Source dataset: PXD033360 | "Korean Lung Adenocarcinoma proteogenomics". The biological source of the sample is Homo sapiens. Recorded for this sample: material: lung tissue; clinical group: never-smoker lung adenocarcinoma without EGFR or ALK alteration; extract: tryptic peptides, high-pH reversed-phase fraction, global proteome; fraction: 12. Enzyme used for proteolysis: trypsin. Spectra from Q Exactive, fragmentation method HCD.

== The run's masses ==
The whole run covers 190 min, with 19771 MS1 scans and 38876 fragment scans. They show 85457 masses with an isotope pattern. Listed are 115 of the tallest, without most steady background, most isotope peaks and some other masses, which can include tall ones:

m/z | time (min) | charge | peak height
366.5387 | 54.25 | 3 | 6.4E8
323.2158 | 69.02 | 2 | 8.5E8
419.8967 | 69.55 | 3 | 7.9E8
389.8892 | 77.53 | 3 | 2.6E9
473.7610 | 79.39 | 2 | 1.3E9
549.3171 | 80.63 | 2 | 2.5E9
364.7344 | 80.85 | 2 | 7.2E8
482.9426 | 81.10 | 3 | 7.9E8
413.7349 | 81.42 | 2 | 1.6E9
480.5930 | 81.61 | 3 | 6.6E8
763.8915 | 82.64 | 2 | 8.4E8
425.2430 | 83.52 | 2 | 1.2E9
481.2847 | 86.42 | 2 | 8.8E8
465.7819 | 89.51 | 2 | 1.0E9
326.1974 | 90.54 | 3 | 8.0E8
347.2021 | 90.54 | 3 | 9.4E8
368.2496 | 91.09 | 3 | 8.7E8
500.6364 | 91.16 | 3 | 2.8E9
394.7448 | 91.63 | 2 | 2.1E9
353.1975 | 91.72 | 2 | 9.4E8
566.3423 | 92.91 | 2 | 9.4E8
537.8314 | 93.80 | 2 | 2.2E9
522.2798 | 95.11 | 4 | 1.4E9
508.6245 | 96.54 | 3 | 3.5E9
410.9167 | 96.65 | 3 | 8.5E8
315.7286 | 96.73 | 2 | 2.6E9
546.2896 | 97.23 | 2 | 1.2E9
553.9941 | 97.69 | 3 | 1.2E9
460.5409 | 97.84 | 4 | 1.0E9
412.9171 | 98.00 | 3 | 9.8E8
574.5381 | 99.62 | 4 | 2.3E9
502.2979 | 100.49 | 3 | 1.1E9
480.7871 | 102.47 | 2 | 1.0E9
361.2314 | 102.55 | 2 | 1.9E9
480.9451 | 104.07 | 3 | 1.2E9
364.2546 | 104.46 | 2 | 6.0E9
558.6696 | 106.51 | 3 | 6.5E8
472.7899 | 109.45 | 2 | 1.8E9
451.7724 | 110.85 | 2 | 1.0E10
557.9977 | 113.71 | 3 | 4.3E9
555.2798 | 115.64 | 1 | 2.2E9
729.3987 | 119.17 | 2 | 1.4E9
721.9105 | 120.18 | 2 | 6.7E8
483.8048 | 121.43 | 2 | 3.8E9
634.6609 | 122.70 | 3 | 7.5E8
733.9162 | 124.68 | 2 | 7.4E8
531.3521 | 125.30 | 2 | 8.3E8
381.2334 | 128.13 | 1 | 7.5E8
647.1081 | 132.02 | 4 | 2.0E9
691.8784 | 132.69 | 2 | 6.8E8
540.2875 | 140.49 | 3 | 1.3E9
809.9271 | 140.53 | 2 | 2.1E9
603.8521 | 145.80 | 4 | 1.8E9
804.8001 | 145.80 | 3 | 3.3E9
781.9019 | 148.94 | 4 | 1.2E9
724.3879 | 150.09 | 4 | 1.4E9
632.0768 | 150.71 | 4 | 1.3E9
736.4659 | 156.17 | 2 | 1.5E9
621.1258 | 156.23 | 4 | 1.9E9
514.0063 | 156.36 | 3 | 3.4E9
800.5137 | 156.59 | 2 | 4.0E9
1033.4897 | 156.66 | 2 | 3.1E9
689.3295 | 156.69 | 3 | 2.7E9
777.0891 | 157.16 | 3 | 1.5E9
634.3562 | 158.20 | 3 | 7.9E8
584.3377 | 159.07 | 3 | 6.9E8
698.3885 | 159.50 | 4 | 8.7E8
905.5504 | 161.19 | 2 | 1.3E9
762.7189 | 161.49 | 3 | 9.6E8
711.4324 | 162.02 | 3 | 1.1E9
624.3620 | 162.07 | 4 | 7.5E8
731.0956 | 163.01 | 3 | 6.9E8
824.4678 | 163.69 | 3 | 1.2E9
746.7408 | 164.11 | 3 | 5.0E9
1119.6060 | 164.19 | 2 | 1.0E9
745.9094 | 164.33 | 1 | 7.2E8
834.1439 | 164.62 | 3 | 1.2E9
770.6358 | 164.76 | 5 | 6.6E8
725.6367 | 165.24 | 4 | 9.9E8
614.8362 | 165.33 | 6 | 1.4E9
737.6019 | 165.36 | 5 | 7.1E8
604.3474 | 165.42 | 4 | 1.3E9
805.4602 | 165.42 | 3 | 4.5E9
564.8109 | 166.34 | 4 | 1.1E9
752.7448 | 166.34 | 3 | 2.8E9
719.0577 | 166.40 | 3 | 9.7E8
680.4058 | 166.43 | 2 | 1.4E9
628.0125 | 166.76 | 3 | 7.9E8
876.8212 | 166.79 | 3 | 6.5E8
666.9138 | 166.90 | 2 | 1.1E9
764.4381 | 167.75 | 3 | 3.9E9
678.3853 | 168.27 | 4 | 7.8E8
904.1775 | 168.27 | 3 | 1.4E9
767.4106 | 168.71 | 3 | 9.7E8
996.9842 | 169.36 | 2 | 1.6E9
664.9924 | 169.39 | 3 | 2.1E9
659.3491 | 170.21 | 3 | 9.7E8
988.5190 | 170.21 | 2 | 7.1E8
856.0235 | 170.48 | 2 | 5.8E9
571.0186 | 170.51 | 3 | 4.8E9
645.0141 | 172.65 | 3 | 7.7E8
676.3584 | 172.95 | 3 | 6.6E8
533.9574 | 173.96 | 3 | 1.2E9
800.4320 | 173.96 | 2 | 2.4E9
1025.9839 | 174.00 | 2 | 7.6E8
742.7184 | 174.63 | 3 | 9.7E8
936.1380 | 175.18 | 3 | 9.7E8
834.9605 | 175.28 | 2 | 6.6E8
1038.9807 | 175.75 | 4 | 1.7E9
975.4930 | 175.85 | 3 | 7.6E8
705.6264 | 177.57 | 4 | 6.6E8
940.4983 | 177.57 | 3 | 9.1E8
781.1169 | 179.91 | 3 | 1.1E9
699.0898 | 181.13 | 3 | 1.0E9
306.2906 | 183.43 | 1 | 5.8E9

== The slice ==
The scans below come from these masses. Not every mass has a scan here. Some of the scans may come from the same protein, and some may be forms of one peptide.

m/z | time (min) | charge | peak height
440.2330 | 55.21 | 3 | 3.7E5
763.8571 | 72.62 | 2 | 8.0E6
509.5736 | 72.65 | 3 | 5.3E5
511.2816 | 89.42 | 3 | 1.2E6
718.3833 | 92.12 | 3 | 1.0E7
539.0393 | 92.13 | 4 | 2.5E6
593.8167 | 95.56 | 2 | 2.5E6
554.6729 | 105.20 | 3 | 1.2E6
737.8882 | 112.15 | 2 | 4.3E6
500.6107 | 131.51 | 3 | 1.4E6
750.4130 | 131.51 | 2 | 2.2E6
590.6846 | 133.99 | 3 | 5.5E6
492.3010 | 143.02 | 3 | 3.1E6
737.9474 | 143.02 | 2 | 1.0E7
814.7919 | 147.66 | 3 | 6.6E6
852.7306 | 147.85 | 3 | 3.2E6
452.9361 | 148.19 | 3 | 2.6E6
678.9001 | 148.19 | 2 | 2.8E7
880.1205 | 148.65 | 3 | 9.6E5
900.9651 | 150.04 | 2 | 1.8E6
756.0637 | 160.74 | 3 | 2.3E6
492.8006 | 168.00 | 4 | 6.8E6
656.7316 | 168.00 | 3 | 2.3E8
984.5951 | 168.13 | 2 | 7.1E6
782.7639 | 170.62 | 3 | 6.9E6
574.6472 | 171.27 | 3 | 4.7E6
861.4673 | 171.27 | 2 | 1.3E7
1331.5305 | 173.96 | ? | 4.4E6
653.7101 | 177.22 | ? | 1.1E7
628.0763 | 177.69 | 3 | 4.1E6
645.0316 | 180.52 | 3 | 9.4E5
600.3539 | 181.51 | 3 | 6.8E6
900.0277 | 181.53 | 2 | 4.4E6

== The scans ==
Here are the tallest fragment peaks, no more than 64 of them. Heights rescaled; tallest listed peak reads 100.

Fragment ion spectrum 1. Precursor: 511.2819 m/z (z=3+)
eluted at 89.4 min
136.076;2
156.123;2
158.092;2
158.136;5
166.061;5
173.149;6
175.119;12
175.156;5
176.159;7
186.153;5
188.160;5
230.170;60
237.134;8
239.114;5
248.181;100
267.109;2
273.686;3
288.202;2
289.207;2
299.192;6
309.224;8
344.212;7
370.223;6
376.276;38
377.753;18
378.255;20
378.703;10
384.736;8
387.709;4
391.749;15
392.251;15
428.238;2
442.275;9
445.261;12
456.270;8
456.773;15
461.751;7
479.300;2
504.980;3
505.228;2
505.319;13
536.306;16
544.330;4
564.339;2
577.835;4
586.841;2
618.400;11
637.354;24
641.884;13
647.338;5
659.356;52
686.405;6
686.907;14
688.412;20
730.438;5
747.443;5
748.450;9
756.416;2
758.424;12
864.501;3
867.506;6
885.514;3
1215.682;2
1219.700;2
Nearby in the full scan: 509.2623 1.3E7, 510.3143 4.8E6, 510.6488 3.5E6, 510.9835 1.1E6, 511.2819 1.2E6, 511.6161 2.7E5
Assigned peaks: 230.17: intact tag, 344.21: b1, 376.28: y1, 378.70: y4-H2O²⁺, 387.71: y4²⁺, 428.24: b2-NH3, 445.26: b2, 536.31: y2, 544.33: b3, 637.35: y3, 659.36: b4, 758.42: b5
Proposed peptide: [TMT6plex]-NTVDVHTC[Carbamidomethyl]K[TMT6plex]
Match confidence: 0.99
Next best: none found
Source protein: Protein Wnt-2b (WNT2B, Q93097)

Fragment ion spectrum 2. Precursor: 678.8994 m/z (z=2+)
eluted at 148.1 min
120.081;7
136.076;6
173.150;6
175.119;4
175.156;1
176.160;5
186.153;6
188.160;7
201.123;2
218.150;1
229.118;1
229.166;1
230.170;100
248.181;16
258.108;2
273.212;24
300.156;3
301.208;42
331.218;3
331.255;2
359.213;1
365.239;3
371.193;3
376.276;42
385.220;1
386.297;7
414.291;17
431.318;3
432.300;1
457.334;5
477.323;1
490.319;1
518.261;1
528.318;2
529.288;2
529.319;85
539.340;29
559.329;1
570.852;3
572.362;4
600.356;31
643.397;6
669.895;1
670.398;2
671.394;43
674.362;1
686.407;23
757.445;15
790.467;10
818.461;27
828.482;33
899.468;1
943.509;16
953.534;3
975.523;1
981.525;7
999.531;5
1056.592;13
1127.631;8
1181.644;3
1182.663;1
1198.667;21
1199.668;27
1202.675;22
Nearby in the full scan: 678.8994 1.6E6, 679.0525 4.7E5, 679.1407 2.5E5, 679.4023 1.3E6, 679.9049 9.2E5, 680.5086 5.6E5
Assigned peaks: 120.08: immonium F, 136.08: immonium Y, 201.12: internal-LD-CO, 229.12: internal-LD, 230.17: intact tag, 258.11: internal-DAA, 273.21: a1, 300.16: internal-LDA, 301.21: b1, 371.19: internal-LDAA, 376.28: y1, 386.30: a2, 414.29: b2, 529.32: b3, 539.34: y2, 572.36: a4, 600.36: b4, 643.40: a5, 669.90: precursor-H2O²⁺, 670.40: precursor-H2O²⁺ M+1, 671.39: b5, 686.41: y3, 757.45: y4, 790.47: a6, 818.46: b6, 828.48: y5, 943.51: y6, 953.53: a7, 981.53: b7, 1056.59: y7
Proposed peptide: [TMT6plex]-ALDAAFYK[TMT6plex]
Match confidence: 0.99
Next best: none found
Source protein: RNA-binding protein RO60 (RO60, P10155)

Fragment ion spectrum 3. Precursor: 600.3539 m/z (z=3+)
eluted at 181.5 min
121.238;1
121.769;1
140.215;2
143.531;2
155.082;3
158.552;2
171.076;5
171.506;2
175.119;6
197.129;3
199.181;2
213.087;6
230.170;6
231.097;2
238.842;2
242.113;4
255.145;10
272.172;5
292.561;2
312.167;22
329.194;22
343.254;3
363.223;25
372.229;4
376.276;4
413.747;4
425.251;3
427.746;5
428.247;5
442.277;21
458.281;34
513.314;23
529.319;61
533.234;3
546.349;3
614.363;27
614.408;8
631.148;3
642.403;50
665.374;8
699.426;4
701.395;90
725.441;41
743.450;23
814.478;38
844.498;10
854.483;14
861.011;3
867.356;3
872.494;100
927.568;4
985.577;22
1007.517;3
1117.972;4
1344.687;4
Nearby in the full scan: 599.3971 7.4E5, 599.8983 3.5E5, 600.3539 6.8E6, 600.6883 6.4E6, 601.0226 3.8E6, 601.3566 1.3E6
Assigned peaks: 155.08: internal-GP, 175.12: y1, 213.09: internal-TE-H2O, 230.17: intact tag, 231.10: internal-TE, 255.15: y2-NH3, 272.17: y2, 312.17: y3-NH3, 329.19: y3, 343.25: b1, 425.25: y4-NH3, 442.28: y4, 458.28: b2, 513.31: y5, 529.32: b3, 614.36: y6, 614.41: a4, 642.40: b4, 701.40: y7, 725.44: b5-H2O, 743.45: b5, 814.48: y8, 844.50: a6, 854.48: b6-H2O, 872.49: b6, 927.57: y9, 985.58: b7
Proposed peptide: [TMT6plex]-LDALTELLSTALGPR
Match confidence: 0.99
Next best: none found
Source protein: Intermediate conductance calcium-activated potassium channel protein 4 (KCNN4, O15554)

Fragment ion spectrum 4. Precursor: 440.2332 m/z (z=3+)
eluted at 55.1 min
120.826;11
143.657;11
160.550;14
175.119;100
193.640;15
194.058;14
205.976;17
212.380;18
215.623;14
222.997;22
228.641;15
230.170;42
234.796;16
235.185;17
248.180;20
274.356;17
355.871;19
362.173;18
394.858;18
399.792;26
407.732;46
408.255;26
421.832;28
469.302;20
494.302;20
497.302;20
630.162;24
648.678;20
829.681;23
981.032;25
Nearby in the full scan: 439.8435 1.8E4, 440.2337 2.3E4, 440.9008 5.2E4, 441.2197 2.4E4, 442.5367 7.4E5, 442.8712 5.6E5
Assigned peaks: none made
Proposed peptide: no confident match

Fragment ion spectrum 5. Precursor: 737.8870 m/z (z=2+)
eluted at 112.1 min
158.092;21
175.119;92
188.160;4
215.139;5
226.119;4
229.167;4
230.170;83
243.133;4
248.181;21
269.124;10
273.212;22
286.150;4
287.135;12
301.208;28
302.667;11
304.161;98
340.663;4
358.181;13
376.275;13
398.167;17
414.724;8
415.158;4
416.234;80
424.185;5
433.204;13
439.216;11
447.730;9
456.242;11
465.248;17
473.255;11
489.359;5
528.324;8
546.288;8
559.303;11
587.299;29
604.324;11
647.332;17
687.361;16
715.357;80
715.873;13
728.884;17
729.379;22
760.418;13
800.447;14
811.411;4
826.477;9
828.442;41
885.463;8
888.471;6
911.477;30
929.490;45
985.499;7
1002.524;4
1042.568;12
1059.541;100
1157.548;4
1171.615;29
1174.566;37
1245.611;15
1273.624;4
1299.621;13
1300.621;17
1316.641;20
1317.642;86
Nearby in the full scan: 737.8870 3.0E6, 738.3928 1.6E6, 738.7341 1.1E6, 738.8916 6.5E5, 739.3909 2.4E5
Assigned peaks: 158.09: y1-NH3, 175.12: y1, 215.14: internal-LT, 230.17: intact tag, 243.13: internal-LE, 273.21: a1, 286.15: y2-H2O, 287.14: y2-NH3, 301.21: b1, 304.16: y2, 415.16: internal-DGNQ, 416.23: b2, 433.20: y3, 473.26: b3, 546.29: y4, 559.30: a4, 587.30: b4, 647.33: y5, 687.36: a5, 715.36: b5, 728.88: precursor-H2O²⁺, 729.38: precursor-NH3²⁺, 760.42: y6, 800.45: a6, 811.41: b6-NH3, 828.44: b6, 888.47: y7, 911.48: b7-H2O, 929.49: b7, 985.50: y8-NH3, 1002.52: y8, 1042.57: b8, 1059.54: y9, 1157.55: y10-NH3, 1171.62: b9, 1174.57: y10
Proposed peptide: [TMT6plex]-ADGNQLTLEER
Match confidence: 0.99
Next best: none found
Source protein: CD109 antigen (CD109, Q6YHK3)

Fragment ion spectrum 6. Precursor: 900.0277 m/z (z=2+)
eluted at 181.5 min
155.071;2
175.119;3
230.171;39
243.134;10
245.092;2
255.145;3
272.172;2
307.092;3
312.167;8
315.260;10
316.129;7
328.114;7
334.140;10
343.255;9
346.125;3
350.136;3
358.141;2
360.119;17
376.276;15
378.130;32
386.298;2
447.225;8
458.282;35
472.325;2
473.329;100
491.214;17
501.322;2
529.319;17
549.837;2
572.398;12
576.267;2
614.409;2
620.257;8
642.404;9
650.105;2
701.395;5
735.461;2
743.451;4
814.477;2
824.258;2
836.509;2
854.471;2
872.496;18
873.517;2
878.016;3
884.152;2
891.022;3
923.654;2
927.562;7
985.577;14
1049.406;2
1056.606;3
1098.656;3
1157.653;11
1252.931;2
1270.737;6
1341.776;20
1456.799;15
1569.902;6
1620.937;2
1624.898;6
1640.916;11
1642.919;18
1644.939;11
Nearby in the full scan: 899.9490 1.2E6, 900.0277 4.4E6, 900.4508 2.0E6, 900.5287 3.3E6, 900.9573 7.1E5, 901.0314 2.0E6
The same neutral mass as scan 3, in a different charge state and at about the same time. Recurring here: scan 3's b5, b6, b7, y1, y2, y7, y8 and y9.
Assigned peaks: 175.12: y1, 230.17: intact tag, 255.15: y2-NH3, 272.17: y2, 312.17: y3-NH3, 315.26: a1, 343.26: b1, 458.28: b2, 501.32: a3, 529.32: b3, 614.41: a4, 642.40: b4, 701.40: y7, 743.45: b5, 814.48: y8, 872.50: b6, 891.02: precursor-H2O²⁺, 927.56: y9, 985.58: b7, 1056.61: y10, 1098.66: b8, 1157.65: y11, 1270.74: y12, 1341.78: y13, 1456.80: y14
Proposed peptide: [TMT6plex]-LDALTELLSTALGPR
Match confidence: 0.99
Next best: none found
Source protein: Intermediate conductance calcium-activated potassium channel protein 4 (KCNN4, O15554)

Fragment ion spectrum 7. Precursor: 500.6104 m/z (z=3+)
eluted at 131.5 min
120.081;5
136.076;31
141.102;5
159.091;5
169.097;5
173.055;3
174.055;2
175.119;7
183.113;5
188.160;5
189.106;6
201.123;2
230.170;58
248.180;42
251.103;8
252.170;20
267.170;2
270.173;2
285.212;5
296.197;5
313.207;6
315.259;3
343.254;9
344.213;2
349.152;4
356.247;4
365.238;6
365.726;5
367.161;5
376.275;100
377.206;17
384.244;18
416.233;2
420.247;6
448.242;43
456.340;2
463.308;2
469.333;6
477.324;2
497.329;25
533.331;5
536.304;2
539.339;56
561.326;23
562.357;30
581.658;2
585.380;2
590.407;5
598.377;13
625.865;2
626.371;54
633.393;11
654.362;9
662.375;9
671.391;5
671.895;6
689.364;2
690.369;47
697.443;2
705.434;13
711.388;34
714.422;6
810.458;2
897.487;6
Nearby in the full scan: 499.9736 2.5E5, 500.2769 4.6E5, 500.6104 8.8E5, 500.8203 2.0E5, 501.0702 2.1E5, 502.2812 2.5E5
Assigned peaks: 136.08: immonium Y, 173.06: internal-GD, 230.17: intact tag, 270.17: y2²⁺, 376.28: y1, 377.21: b1, 384.24: b2-CH4SO, 420.25: a2, 448.24: b2, 497.33: b3-CH4SO, 533.33: a3, 539.34: y2, 561.33: b3, 626.37: b4-CH4SO, 654.36: y3, 662.38: a4, 690.37: b4, 711.39: y4, 810.46: y5, 897.49: b7-CH4SO
Proposed peptide: [TMT6plex]-M[Oxidation]ALEVGDYK[TMT6plex]
Match confidence: 0.99
Next best: none found
Source protein: Cadherin-1 (CDH1, P12830)

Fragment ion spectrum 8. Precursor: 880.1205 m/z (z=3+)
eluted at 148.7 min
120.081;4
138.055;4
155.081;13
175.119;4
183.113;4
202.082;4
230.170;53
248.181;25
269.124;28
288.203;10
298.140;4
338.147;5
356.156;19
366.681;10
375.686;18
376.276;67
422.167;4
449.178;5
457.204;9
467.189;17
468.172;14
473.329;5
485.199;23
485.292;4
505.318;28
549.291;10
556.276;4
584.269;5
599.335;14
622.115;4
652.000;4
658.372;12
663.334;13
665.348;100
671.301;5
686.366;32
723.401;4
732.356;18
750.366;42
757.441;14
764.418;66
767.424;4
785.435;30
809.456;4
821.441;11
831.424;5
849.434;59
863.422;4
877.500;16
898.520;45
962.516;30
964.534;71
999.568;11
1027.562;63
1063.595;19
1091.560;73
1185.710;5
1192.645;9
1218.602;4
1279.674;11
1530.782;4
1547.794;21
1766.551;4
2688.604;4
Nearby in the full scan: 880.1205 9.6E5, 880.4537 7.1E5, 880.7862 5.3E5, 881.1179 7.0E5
Assigned peaks: 155.08: internal-PG, 202.08: internal-NS, 230.17: intact tag, 269.12: internal-PGN, 356.16: internal-PGNS, 376.28: y1, 485.20: internal-PGNSE, 485.29: b3-CH4SO, 505.32: y2, 549.29: b3, 584.27: internal-PGNSEV, 599.34: b4-CH4SO, 663.33: b4, 665.35: y3, 686.37: b5-CH4SO, 732.36: b5-H2O, 750.37: b5, 764.42: y4, 785.44: b6-CH4SO, 821.44: a6, 831.42: b6-H2O, 849.43: b6, 877.50: y5, 898.52: b7-CH4SO, 962.52: b7, 964.53: y6, 1027.56: b8-CH4SO, 1063.60: y7, 1091.56: b8, 1192.65: y8, 1279.67: y9, 1547.79: y12
Proposed peptide: [TMT6plex]-M[Oxidation]TANSVLEPGNSEVSLVC[Carbamidomethyl]EK[TMT6plex]
Match confidence: 0.99
Next best: none found
Source protein: RNA-binding protein RO60 (RO60, P10155)

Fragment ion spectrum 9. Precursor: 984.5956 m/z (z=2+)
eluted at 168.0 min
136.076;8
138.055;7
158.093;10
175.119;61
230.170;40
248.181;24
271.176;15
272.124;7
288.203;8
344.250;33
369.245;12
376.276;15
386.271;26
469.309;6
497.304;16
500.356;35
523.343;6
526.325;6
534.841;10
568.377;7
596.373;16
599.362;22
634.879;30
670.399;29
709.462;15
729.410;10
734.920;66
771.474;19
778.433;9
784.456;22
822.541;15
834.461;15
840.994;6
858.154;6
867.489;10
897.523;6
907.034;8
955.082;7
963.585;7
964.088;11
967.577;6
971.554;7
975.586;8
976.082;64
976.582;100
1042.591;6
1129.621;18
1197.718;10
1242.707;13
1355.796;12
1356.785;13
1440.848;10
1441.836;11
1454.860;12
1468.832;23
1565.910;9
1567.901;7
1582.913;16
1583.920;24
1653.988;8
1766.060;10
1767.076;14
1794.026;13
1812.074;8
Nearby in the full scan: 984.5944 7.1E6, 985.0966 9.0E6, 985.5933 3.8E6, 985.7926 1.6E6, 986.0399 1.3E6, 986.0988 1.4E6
Assigned peaks: 158.09: y1-NH3, 175.12: y1, 230.17: intact tag, 271.18: y2-NH3, 272.12: internal-AAE, 288.20: y2, 386.27: b1, 497.30: b2-NH3, 500.36: y4, 526.33: b8-NH3²⁺, 534.84: b8²⁺, 596.37: b3-NH3, 599.36: b9²⁺, 634.88: b10²⁺, 670.40: b11²⁺, 709.46: b4-NH3, 734.92: b12²⁺, 771.47: y7, 784.46: b13²⁺, 822.54: b5-NH3, 840.99: b14²⁺, 971.55: y9, 975.59: precursor-H2O²⁺, 976.08: precursor-NH3²⁺, 976.58: precursor-NH3²⁺ M+1, 1042.59: y10, 1129.62: y11, 1197.72: b9, 1242.71: y12, 1355.80: y13, 1454.86: y14, 1468.83: b12, 1567.90: b13, 1582.91: y15, 1583.92: y15 M+1
Proposed peptide: [TMT6plex]-RQVLLSAAEAAEVILR
Match confidence: 0.99
Next best: none found
Source protein: T-complex protein 1 subunit beta (CCT2, P78371)

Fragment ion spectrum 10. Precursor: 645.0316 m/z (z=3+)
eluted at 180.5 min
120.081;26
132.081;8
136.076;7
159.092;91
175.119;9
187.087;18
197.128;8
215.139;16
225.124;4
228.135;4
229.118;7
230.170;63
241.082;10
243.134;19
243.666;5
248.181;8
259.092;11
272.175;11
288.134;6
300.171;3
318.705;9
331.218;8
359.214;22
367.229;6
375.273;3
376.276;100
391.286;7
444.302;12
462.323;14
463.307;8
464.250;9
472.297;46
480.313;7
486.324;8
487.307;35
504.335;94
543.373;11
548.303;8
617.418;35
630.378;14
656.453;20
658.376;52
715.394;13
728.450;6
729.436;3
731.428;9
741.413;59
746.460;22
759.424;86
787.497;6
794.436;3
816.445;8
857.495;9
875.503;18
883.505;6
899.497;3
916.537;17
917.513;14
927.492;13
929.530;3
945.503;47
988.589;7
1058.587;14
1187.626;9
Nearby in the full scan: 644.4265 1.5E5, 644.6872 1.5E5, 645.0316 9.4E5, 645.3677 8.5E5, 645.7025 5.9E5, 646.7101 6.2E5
Assigned peaks: 159.09: immonium W, 215.14: internal-LE-CO, 225.12: internal-LE-H2O, 230.17: intact tag, 241.08: internal-EE-H2O, 243.13: internal-LE, 259.09: internal-EE, 272.18: internal-LW-CO, 288.13: internal-WT, 300.17: internal-LW, 331.22: a1, 359.21: b1, 376.28: y1, 444.30: a2, 472.30: b2, 486.32: y2-H2O, 487.31: y2-NH3, 504.34: y2, 617.42: y3, 630.38: a3, 658.38: b3, 728.45: y4-H2O, 729.44: y4-NH3, 731.43: a4, 741.41: b4-H2O, 746.46: y4, 759.42: b4, 857.50: y5-H2O, 875.50: y5, 917.51: a5, 927.49: b5-H2O, 945.50: b5, 988.59: y6, 1058.59: b6, 1187.63: b7
Proposed peptide: [TMT6plex]-ELWTWLEELQK[TMT6plex]
Match confidence: 0.99
Next best: none found
Source protein: Triple functional domain protein (TRIO, O75962)

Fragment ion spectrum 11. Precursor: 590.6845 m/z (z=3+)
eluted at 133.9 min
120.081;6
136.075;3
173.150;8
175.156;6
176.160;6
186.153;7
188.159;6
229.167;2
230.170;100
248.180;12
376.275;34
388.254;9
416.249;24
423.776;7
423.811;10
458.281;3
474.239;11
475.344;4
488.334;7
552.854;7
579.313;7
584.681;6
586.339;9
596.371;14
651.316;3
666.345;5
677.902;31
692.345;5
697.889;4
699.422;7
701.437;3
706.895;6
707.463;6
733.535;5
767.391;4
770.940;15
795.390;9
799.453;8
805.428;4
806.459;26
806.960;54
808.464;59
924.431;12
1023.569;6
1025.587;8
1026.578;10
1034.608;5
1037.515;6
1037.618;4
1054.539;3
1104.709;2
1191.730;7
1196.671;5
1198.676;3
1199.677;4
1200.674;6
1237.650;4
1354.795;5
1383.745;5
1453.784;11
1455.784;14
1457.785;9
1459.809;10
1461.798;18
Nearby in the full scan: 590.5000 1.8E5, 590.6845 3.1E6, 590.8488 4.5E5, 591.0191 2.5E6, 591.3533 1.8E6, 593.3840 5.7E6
Assigned peaks: 136.08: immonium Y, 230.17: intact tag, 376.28: y1, 388.25: a1, 416.25: b1, 423.81: y3²⁺, 488.33: y4²⁺, 552.85: y5²⁺, 579.31: b2, 584.68: precursor-H2O³⁺, 596.37: y6²⁺, 666.35: b3, 677.90: y7²⁺, 697.89: b7²⁺, 733.54: y2, 767.39: a4, 795.39: b4, 924.43: b5, 1037.52: b6, 1104.71: y5, 1191.73: y6, 1354.80: y7
Proposed peptide: [TMT6plex]-WYSEELK[TMT6plex]K[TMT6plex]
Match confidence: 0.99
Next best: none found
Source protein: Early endosome antigen 1 (EEA1, Q15075)

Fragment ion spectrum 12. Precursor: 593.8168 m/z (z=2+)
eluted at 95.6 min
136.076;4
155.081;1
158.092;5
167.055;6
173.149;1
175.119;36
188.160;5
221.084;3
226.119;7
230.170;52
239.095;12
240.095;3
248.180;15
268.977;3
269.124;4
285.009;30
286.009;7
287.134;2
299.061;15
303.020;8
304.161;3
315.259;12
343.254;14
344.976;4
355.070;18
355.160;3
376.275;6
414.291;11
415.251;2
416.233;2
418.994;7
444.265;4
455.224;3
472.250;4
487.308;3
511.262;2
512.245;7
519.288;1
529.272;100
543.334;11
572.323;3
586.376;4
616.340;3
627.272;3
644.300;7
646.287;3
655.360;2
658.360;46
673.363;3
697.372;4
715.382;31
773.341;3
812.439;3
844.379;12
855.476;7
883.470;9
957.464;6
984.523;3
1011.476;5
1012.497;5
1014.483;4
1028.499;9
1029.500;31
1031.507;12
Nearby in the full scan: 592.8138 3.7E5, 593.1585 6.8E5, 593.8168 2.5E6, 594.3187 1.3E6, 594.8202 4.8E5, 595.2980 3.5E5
Assigned peaks: 155.08: internal-GP, 158.09: y1-NH3, 175.12: y1, 226.12: internal-GPA, 230.17: intact tag, 287.13: y2-NH3, 304.16: y2, 315.26: a1, 343.25: b1, 355.16: internal-GPAE, 414.29: b2, 455.22: y4-NH3, 472.25: y4, 511.26: y5-H2O, 512.25: y5-NH3, 529.27: y5, 543.33: b3, 627.27: y6-NH3, 644.30: y6, 658.36: b4, 697.37: b5-H2O, 715.38: b5, 773.34: y7, 812.44: b6, 844.38: y8, 855.48: a7, 883.47: b7
Proposed peptide: [TMT6plex]-LAEDGPAER
Match confidence: 0.99
Next best: none found
Source protein: Membrane-associated guanylate kinase, WW and PDZ domain-containing protein 1 (MAGI1, Q96QZ7)

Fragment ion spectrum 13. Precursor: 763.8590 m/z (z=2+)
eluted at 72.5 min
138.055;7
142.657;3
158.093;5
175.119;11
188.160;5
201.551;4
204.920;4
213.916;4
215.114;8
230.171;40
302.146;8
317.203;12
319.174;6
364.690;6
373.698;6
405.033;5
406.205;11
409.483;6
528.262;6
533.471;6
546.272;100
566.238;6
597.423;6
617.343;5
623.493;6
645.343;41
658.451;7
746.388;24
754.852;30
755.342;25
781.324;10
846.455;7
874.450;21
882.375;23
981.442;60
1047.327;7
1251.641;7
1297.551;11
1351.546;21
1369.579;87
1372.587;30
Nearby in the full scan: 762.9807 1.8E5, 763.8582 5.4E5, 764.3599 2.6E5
Assigned peaks: 158.09: y1-NH3, 175.12: y1, 215.11: y2-NH3, 230.17: intact tag, 302.15: y3-NH3, 317.20: b1, 319.17: y3, 406.21: y4, 528.26: b3-H2O, 546.27: b3, 566.24: y5, 617.34: a4, 645.34: b4, 746.39: b5, 754.85: precursor-H2O²⁺, 755.34: precursor-NH3²⁺, 781.32: y7, 846.46: a6, 874.45: b6, 882.38: y8, 981.44: y9
Proposed peptide: [TMT6plex]-SNDVTQSC[Carbamidomethyl]SSGR
Match confidence: 0.99
Next best: none found
Source protein: Endosome/lysosome-associated apoptosis and autophagy regulator 1 (ELAPOR1, Q6UXG2)

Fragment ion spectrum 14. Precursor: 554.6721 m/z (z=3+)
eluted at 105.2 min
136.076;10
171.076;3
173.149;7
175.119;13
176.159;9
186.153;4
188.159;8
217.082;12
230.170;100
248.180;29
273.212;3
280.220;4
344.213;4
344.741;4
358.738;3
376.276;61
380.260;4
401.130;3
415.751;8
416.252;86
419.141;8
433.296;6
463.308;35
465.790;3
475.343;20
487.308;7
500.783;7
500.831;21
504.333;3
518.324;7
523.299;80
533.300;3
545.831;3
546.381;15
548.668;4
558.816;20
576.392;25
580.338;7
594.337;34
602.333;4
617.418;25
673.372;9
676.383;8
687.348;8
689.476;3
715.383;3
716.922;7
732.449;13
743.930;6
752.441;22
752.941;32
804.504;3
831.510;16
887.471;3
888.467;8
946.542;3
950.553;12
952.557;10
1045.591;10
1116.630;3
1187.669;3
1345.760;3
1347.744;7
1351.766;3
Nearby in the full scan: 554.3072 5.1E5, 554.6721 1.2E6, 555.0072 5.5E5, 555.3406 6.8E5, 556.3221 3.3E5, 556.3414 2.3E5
Assigned peaks: 230.17: intact tag, 358.74: b2²⁺, 376.28: y1, 416.25: b3²⁺, 465.79: b4²⁺, 475.34: y2, 523.30: b5²⁺, 546.38: y3, 548.67: precursor-H2O³⁺, 558.82: b6²⁺, 594.34: b7²⁺, 617.42: y4, 732.45: y5, 831.51: precursor²⁺, 946.54: y7, 1045.59: b5, 1116.63: b6, 1187.67: b7
Proposed peptide: [TMT6plex]-K[TMT6plex]EDVDAAVK[TMT6plex]
Match confidence: 0.99
Next best: none found
Source protein: Bifunctional glutamate/proline--tRNA ligase (EPRS1, P07814)

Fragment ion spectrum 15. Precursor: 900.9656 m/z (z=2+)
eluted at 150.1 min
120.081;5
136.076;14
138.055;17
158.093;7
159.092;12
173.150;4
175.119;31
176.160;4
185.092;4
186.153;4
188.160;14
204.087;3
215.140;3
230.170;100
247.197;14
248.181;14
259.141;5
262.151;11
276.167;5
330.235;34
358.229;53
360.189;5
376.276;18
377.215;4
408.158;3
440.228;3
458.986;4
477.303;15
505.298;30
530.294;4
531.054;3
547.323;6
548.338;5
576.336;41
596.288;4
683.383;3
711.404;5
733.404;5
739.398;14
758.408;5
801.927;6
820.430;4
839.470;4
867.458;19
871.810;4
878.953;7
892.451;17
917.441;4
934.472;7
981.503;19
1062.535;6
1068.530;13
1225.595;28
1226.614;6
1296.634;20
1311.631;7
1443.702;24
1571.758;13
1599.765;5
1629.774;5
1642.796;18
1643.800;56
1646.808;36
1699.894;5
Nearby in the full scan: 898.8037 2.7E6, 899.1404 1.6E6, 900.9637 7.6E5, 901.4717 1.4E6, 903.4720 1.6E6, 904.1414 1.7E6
Assigned peaks: 120.08: immonium F, 136.08: immonium Y, 158.09: y1-NH3, 159.09: immonium W, 175.12: y1, 215.14: internal-LT, 230.17: intact tag, 259.14: y2-NH3, 276.17: y2, 330.24: a1, 358.23: b1, 360.19: y3-NH3, 377.22: y3, 477.30: a2, 505.30: b2, 530.29: y5-NH3, 547.32: y5, 548.34: a3, 576.34: b3, 711.40: a4, 733.40: y6, 739.40: b4, 820.43: y7, 867.46: b5, 892.45: precursor-NH3²⁺, 917.44: y8-NH3, 934.47: y8, 981.50: b6, 1062.54: y9, 1068.53: b7, 1225.60: y10, 1296.63: y11, 1311.63: b9, 1443.70: y12
Proposed peptide: [TMT6plex]-QFAYQNSWGLTTR
Match confidence: 0.99
Next best: none found
Source protein: Bifunctional glutamate/proline--tRNA ligase (EPRS1, P07814)

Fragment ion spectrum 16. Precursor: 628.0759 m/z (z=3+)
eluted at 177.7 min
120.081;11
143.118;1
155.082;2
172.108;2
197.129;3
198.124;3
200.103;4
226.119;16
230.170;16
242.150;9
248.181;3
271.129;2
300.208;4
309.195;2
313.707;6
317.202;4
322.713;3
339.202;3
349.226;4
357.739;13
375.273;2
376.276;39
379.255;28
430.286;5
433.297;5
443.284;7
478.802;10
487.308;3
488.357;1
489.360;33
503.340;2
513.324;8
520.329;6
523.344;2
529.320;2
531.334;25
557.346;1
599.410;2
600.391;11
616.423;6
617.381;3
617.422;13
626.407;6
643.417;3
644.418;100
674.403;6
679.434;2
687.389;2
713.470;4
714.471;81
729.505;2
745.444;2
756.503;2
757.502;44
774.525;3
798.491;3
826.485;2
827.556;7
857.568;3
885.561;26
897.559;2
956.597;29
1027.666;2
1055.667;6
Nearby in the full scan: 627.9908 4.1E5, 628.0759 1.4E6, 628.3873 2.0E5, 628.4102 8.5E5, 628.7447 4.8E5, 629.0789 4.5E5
Assigned peaks: 172.11: internal-QA-CO, 198.12: internal-PQ-CO, 200.10: internal-QA, 226.12: internal-PQ, 230.17: intact tag, 242.15: internal-LQ, 317.20: b1, 339.20: internal-LPQ, 349.23: y4-NH3²⁺, 357.74: y4²⁺, 376.28: y1, 430.29: b2, 489.36: y2, 503.34: a3, 513.32: b3-H2O, 531.33: b3, 599.41: y3-H2O, 600.39: y3-NH3, 616.42: a4, 617.42: y3, 626.41: b4-H2O, 644.42: b4, 714.47: y4, 729.51: a5, 757.50: b5, 827.56: y5, 857.57: a6, 885.56: b6, 956.60: b7, 1027.67: a8, 1055.67: b8
Proposed peptide: [TMT6plex]-SLTLLQAVLPQIK[TMT6plex]
Match confidence: 0.99
Next best: none found
Source protein: Rho GTPase-activating protein 44 (ARHGAP44, Q17R89)

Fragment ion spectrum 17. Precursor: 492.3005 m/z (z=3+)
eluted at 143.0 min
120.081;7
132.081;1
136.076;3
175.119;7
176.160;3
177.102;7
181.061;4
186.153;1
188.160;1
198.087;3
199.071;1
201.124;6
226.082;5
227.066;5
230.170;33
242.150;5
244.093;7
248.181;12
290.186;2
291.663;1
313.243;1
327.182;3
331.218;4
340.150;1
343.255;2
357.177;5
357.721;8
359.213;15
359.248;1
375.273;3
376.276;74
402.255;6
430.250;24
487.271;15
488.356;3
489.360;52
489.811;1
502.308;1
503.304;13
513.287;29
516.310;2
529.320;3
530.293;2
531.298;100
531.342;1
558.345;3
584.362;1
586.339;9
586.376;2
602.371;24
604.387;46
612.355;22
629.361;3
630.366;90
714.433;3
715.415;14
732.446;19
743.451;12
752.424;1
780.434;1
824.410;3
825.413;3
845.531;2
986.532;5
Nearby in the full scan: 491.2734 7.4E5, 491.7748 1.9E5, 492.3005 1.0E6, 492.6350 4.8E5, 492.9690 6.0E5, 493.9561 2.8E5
Assigned peaks: 201.12: internal-TV, 230.17: intact tag, 242.15: internal-IQ, 244.09: internal-QD, 331.22: a1, 357.18: internal-IQD, 357.72: y4-H2O²⁺, 359.21: b1, 359.25: y1-NH3, 376.28: y1, 402.26: a2, 430.25: b2, 489.36: y2, 503.30: a3, 513.29: b3-H2O, 531.30: b3, 586.38: y3-H2O, 602.37: a4, 604.39: y3, 612.36: b4-H2O, 630.37: b4, 714.43: y4-H2O, 715.42: y4-NH3, 732.45: y4, 743.45: b5, 845.53: y5, 986.53: b7
Proposed peptide: [TMT6plex]-EATVIQDLK[TMT6plex]
Match confidence: 0.99
Next best: none found
Source protein: Early endosome antigen 1 (EEA1, Q15075)

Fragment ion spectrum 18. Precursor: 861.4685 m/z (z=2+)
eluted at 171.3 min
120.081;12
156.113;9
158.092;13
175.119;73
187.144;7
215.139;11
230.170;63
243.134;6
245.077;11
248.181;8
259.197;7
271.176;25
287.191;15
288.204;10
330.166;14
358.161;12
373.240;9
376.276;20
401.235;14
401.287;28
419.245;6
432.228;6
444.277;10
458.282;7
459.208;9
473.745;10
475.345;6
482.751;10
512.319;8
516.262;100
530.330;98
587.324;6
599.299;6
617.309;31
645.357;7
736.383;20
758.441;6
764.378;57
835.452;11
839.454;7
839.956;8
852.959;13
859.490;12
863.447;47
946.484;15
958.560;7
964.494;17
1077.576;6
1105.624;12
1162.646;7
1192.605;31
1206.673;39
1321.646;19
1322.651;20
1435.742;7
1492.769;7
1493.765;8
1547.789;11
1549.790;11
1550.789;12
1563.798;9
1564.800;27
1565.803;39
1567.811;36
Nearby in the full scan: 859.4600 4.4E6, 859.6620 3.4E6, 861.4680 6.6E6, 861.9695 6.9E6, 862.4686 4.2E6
Assigned peaks: 120.08: immonium F, 158.09: y1-NH3, 175.12: y1, 187.14: internal-TL-CO, 215.14: internal-TL, 230.17: intact tag, 243.13: internal-EI, 245.08: internal-DE, 259.20: a1, 271.18: y2-NH3, 287.19: b1, 288.20: y2, 330.17: internal-TLD, 358.16: internal-LDE, 373.24: a2, 401.24: b2, 401.29: y3, 459.21: internal-TLDE, 512.32: y4-H2O, 516.26: b3, 530.33: y4, 599.30: b4-H2O, 617.31: b4, 645.36: y5, 736.38: a5, 758.44: y6, 764.38: b5, 835.45: a6, 852.96: precursor-NH3²⁺, 859.49: y7, 863.45: b6, 946.48: b7-H2O, 958.56: y8, 964.49: b7, 1077.58: b8, 1105.62: y9, 1192.61: b9, 1206.67: y10, 1321.65: b10, 1322.65: b10 M+1, 1435.74: y12
Proposed peptide: [TMT6plex]-GNDTFVTLDEILR
Match confidence: 0.99
Next best: none found
Source protein: Double-strand break repair protein MRE11 (MRE11, P49959)

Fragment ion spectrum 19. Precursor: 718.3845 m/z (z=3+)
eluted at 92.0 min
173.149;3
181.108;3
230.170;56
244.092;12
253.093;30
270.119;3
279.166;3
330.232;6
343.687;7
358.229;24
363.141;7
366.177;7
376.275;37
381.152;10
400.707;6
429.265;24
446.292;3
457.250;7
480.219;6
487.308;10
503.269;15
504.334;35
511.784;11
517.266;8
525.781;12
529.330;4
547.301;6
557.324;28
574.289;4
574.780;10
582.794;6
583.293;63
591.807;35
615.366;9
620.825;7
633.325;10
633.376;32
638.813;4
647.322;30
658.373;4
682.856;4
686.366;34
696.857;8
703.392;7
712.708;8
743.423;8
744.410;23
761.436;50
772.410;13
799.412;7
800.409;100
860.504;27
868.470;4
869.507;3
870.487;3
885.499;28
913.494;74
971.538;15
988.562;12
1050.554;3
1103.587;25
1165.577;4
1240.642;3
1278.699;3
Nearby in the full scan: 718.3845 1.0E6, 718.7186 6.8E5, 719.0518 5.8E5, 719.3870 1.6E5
Assigned peaks: 230.17: intact tag, 244.09: internal-EN, 253.09: internal-HD, 330.23: a1, 358.23: b1, 366.18: internal-LHD, 376.28: y1, 381.15: internal-HDQ, 429.27: b2, 480.22: internal-NLHD, 487.31: y2-NH3, 504.33: y2, 517.27: b7-NH3²⁺, 525.78: b7²⁺, 529.33: a3, 557.32: b3, 574.29: b8-H2O²⁺, 574.78: b8-NH3²⁺, 583.29: b8²⁺, 615.37: y3-H2O, 620.83: y8²⁺, 633.38: y3, 638.81: b9-NH3²⁺, 647.32: b9²⁺, 658.37: a4, 686.37: b4, 696.86: b10²⁺, 712.71: precursor-NH3³⁺, 743.42: y4-H2O, 744.41: y4-NH3, 761.44: y4, 772.41: a5, 800.41: b5, 860.50: y5, 885.50: a6, 913.49: b6, 971.54: y6-NH3, 988.56: y6, 1050.55: b7, 1103.59: y7, 1165.58: b8, 1240.64: y8
Proposed peptide: [TMT6plex]-QAQENLHDQVQEQK[TMT6plex]
Match confidence: 0.99
Next best: none found
Source protein: Early endosome antigen 1 (EEA1, Q15075)

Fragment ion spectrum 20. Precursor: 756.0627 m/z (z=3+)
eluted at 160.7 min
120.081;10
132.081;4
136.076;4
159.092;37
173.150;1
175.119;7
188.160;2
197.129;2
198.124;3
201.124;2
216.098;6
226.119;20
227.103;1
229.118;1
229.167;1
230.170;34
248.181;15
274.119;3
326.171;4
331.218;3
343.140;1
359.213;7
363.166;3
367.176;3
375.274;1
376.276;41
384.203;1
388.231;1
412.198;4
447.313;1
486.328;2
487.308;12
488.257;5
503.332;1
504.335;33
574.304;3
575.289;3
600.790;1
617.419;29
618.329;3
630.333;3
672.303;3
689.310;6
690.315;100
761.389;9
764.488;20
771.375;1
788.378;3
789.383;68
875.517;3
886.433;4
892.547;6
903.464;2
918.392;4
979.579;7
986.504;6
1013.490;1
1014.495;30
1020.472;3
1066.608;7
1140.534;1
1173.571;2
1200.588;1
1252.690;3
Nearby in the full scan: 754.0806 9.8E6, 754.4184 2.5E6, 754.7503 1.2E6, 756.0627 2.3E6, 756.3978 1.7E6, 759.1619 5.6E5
Assigned peaks: 120.08: immonium F, 159.09: immonium W, 197.13: internal-VP, 198.12: internal-PQ-CO, 216.10: internal-SQ, 226.12: internal-PQ, 230.17: intact tag, 274.12: internal-WS, 331.22: a1, 359.21: b1, 363.17: internal-SQF, 376.28: y1, 412.20: internal-PQW, 487.31: y2-NH3, 488.26: b2, 504.34: y2, 575.29: b3, 617.42: y3, 672.30: b4-H2O, 690.32: b4, 761.39: a5, 764.49: y4, 771.38: b5-H2O, 789.38: b5, 875.52: y5-NH3, 886.43: b6, 892.55: y5, 979.58: y6, 986.50: a7, 1014.50: b7, 1066.61: y7, 1252.69: y8
Proposed peptide: [TMT6plex]-EESDVPQWSSQFLQK[TMT6plex]
Match confidence: 0.99
Next best: none found
Source protein: Abasic site processing protein HMCES (HMCES, Q96FZ2)

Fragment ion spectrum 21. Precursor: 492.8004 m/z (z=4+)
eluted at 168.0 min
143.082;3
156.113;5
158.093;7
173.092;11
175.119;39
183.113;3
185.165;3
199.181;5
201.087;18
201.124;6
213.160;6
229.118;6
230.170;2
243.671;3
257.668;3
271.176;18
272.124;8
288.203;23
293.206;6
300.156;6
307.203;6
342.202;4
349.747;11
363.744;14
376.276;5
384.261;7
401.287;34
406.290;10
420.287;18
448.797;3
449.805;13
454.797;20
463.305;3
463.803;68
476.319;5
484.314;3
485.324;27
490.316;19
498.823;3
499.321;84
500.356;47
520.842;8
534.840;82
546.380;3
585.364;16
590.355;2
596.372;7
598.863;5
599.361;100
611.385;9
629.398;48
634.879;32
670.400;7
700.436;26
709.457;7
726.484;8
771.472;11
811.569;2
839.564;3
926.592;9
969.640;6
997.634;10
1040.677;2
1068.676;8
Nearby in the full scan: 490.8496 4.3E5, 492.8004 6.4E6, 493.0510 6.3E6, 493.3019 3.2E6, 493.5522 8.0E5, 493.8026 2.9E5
The same neutral mass as scan 9, at another charge and at about the same time. The peaks in common include scan 9's b8²⁺, b9²⁺, b10²⁺, b11²⁺, y1, y2, y4 and y7.
Assigned peaks: 143.08: internal-AA, 158.09: y1-NH3, 173.09: internal-AE-CO, 175.12: y1, 183.11: internal-LS-H2O, 185.17: internal-VL-CO, 201.09: internal-AE, 201.12: internal-LS, 213.16: internal-VL, 229.12: internal-EV, 230.17: intact tag, 257.67: b2²⁺, 271.18: y2-NH3, 272.12: internal-AAE, 288.20: y2, 300.16: internal-AEV, 307.20: b3²⁺, 342.20: internal-EVI, 363.74: b4²⁺, 384.26: y3-NH3, 401.29: y3, 420.29: b5²⁺, 454.80: b6-H2O²⁺, 463.80: b6²⁺, 490.32: b7-H2O²⁺, 499.32: b7²⁺, 500.36: y4, 534.84: b8²⁺, 590.36: b9-H2O²⁺, 596.37: b3-NH3, 599.36: b9²⁺, 611.39: y5-H2O, 629.40: y5, 634.88: b10²⁺, 670.40: b11²⁺, 700.44: y6, 709.46: b4-NH3, 726.48: b4, 771.47: y7, 811.57: a5, 839.56: b5, 926.59: b6, 969.64: a7, 997.63: b7, 1040.68: a8, 1068.68: b8
Proposed peptide: [TMT6plex]-RQVLLSAAEAAEVILR
Match confidence: 0.99
Next best: none found
Source protein: T-complex protein 1 subunit beta (CCT2, P78371)

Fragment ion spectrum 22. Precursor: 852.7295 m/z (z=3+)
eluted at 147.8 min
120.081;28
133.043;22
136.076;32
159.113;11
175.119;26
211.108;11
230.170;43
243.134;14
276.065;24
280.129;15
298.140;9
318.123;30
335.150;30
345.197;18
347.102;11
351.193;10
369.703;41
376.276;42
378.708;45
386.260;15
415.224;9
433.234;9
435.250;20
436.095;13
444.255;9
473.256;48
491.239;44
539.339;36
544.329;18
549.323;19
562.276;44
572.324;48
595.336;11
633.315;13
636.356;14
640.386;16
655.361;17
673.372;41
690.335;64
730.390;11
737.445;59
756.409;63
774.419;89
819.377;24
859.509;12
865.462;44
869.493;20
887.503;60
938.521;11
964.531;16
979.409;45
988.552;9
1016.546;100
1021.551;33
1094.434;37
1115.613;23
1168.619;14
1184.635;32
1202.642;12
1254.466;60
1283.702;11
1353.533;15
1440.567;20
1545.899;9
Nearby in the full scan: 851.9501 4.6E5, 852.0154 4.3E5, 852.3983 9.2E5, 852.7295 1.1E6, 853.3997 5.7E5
Assigned peaks: 133.04: immonium C(cam), 175.12: y1, 230.17: intact tag, 243.13: internal-LE, 276.07: internal-C[Carbamidomethyl]D, 318.12: y2-NH3, 335.15: y2, 345.20: b1, 347.10: internal-C[Carbamidomethyl]EG, 436.10: internal-C[Carbamidomethyl]DC[Carbamidomethyl], 473.26: b2, 491.24: y4, 544.33: a3, 562.28: y5, 572.32: b3, 633.32: y6, 655.36: b4-H2O, 673.37: b4, 690.34: y7, 756.41: b5-H2O, 774.42: b5, 819.38: y8, 859.51: a6, 869.49: b6-H2O, 887.50: b6, 979.41: y9, 988.55: a7, 1016.55: b7, 1094.43: y10, 1115.61: b8, 1184.64: b9-H2O, 1202.64: b9, 1254.47: y11, 1283.70: b10-H2O, 1353.53: y12, 1440.57: y13
Proposed peptide: [TMT6plex]-DQVTTLEVSVC[Carbamidomethyl]DC[Carbamidomethyl]EGAAGVC[Carbamidomethyl]R with an M+1 precursor
Match confidence: 0.99
Next best: none found
Source protein: Cadherin-1 (CDH1, P12830)

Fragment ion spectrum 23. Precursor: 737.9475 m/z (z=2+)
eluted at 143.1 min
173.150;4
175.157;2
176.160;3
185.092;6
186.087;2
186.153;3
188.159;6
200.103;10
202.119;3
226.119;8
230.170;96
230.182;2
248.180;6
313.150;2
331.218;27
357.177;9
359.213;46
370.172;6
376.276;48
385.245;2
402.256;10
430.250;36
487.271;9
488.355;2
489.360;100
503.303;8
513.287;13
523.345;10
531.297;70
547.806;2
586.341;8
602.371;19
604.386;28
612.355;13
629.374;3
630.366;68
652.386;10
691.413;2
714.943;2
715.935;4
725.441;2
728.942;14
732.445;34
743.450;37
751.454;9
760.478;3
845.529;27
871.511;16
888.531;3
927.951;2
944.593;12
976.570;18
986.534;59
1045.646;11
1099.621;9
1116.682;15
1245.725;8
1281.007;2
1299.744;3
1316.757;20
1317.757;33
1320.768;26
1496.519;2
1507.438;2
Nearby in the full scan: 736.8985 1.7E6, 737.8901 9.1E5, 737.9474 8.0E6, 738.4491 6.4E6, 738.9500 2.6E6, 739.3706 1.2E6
Same neutral mass as scan 17, at another charge and at about the same time. Recurring here: scan 17's b4, b5, b7, y1, y2, y3, y4 and y5.
Assigned peaks: 230.17: intact tag, 331.22: a1, 357.18: internal-IQD, 359.21: b1, 376.28: y1, 385.25: internal-ATVI, 402.26: a2, 430.25: b2, 489.36: y2, 503.30: a3, 513.29: b3-H2O, 531.30: b3, 602.37: a4, 604.39: y3, 612.36: b4-H2O, 630.37: b4, 725.44: b5-H2O, 728.94: precursor-H2O²⁺, 732.45: y4, 743.45: b5, 845.53: y5, 871.51: b6, 944.59: y6, 986.53: b7, 1045.65: y7, 1099.62: b8, 1116.68: y8
Proposed peptide: [TMT6plex]-EATVIQDLK[TMT6plex]
Match confidence: 0.99
Next best: none found
Source protein: Early endosome antigen 1 (EEA1, Q15075)

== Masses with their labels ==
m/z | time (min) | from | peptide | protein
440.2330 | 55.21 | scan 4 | unknown | -
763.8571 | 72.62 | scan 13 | [TMT6plex]-SNDVTQSC[Carbamidomethyl]SSGR | ELAPOR1
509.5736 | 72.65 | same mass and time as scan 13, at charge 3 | [TMT6plex]-SNDVTQSC[Carbamidomethyl]SSGR | ELAPOR1
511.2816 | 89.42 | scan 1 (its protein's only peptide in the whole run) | [TMT6plex]-NTVDVHTC[Carbamidomethyl]K[TMT6plex] | WNT2B (rests on one peptide)
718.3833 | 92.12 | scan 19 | [TMT6plex]-QAQENLHDQVQEQK[TMT6plex] | EEA1
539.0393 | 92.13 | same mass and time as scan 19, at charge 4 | [TMT6plex]-QAQENLHDQVQEQK[TMT6plex] | EEA1
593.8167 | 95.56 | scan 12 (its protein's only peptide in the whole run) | [TMT6plex]-LAEDGPAER | MAGI1 (rests on one peptide)
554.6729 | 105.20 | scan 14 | [TMT6plex]-K[TMT6plex]EDVDAAVK[TMT6plex] | EPRS1
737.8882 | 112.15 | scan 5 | [TMT6plex]-ADGNQLTLEER | CD109
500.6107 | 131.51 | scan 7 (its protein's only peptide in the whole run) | [TMT6plex]-M[Oxidation]ALEVGDYK[TMT6plex] | CDH1 (rests on one peptide)
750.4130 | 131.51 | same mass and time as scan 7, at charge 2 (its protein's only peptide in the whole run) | [TMT6plex]-M[Oxidation]ALEVGDYK[TMT6plex] | CDH1 (rests on one peptide)
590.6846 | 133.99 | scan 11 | [TMT6plex]-WYSEELK[TMT6plex]K[TMT6plex] | EEA1
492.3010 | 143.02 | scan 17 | [TMT6plex]-EATVIQDLK[TMT6plex] | EEA1
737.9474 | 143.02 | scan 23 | [TMT6plex]-EATVIQDLK[TMT6plex] | EEA1
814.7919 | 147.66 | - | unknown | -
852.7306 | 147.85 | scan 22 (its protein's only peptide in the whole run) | [TMT6plex]-DQVTTLEVSVC[Carbamidomethyl]DC[Carbamidomethyl]EGAAGVC[Carbamidomethyl]R with an M+1 precursor | CDH1 (rests on one peptide)
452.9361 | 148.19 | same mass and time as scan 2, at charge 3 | [TMT6plex]-ALDAAFYK[TMT6plex] | RO60
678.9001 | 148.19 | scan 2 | [TMT6plex]-ALDAAFYK[TMT6plex] | RO60
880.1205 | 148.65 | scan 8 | [TMT6plex]-M[Oxidation]TANSVLEPGNSEVSLVC[Carbamidomethyl]EK[TMT6plex] | RO60
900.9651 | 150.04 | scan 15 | [TMT6plex]-QFAYQNSWGLTTR | EPRS1
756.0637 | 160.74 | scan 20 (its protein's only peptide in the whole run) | [TMT6plex]-EESDVPQWSSQFLQK[TMT6plex] | HMCES (rests on one peptide)
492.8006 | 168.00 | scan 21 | [TMT6plex]-RQVLLSAAEAAEVILR | CCT2
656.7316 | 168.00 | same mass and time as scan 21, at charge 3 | [TMT6plex]-RQVLLSAAEAAEVILR | CCT2
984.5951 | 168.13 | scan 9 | [TMT6plex]-RQVLLSAAEAAEVILR | CCT2
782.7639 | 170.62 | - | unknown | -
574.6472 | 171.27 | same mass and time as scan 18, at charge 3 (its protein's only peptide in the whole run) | [TMT6plex]-GNDTFVTLDEILR | MRE11 (rests on one peptide)
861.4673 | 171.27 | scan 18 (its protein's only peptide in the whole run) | [TMT6plex]-GNDTFVTLDEILR | MRE11 (rests on one peptide)
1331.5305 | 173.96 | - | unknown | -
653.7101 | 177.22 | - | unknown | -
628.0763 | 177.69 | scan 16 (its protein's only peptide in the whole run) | [TMT6plex]-SLTLLQAVLPQIK[TMT6plex] | ARHGAP44 (rests on one peptide)
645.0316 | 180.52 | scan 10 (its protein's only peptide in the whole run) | [TMT6plex]-ELWTWLEELQK[TMT6plex] | TRIO (rests on one peptide)
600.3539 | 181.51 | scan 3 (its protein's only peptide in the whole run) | [TMT6plex]-LDALTELLSTALGPR | KCNN4 (rests on one peptide)
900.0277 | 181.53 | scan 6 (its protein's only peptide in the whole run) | [TMT6plex]-LDALTELLSTALGPR | KCNN4 (rests on one peptide)

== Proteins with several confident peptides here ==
- Scans 2 and 8: 2 peptides of RNA-binding protein RO60 (RO60, P10155). These scans cover residues 288-307 and 352-359 of its 538 residues.
- Scans 7 and 22: 2 peptides of Cadherin-1 (CDH1, P12830). These scans cover residues 656-664 and 676-696 of its 882 residues.
- Scans 11, 17, 19 and 23: 3 peptides of Early endosome antigen 1 (EEA1, Q15075). These scans cover residues 104-111, 203-211 and 593-606 of its 1411 residues.
- Scans 14 and 15: 2 peptides of Bifunctional glutamate/proline--tRNA ligase (EPRS1, P07814). These scans cover residues 774-782 and 1266-1278 of its 1512 residues.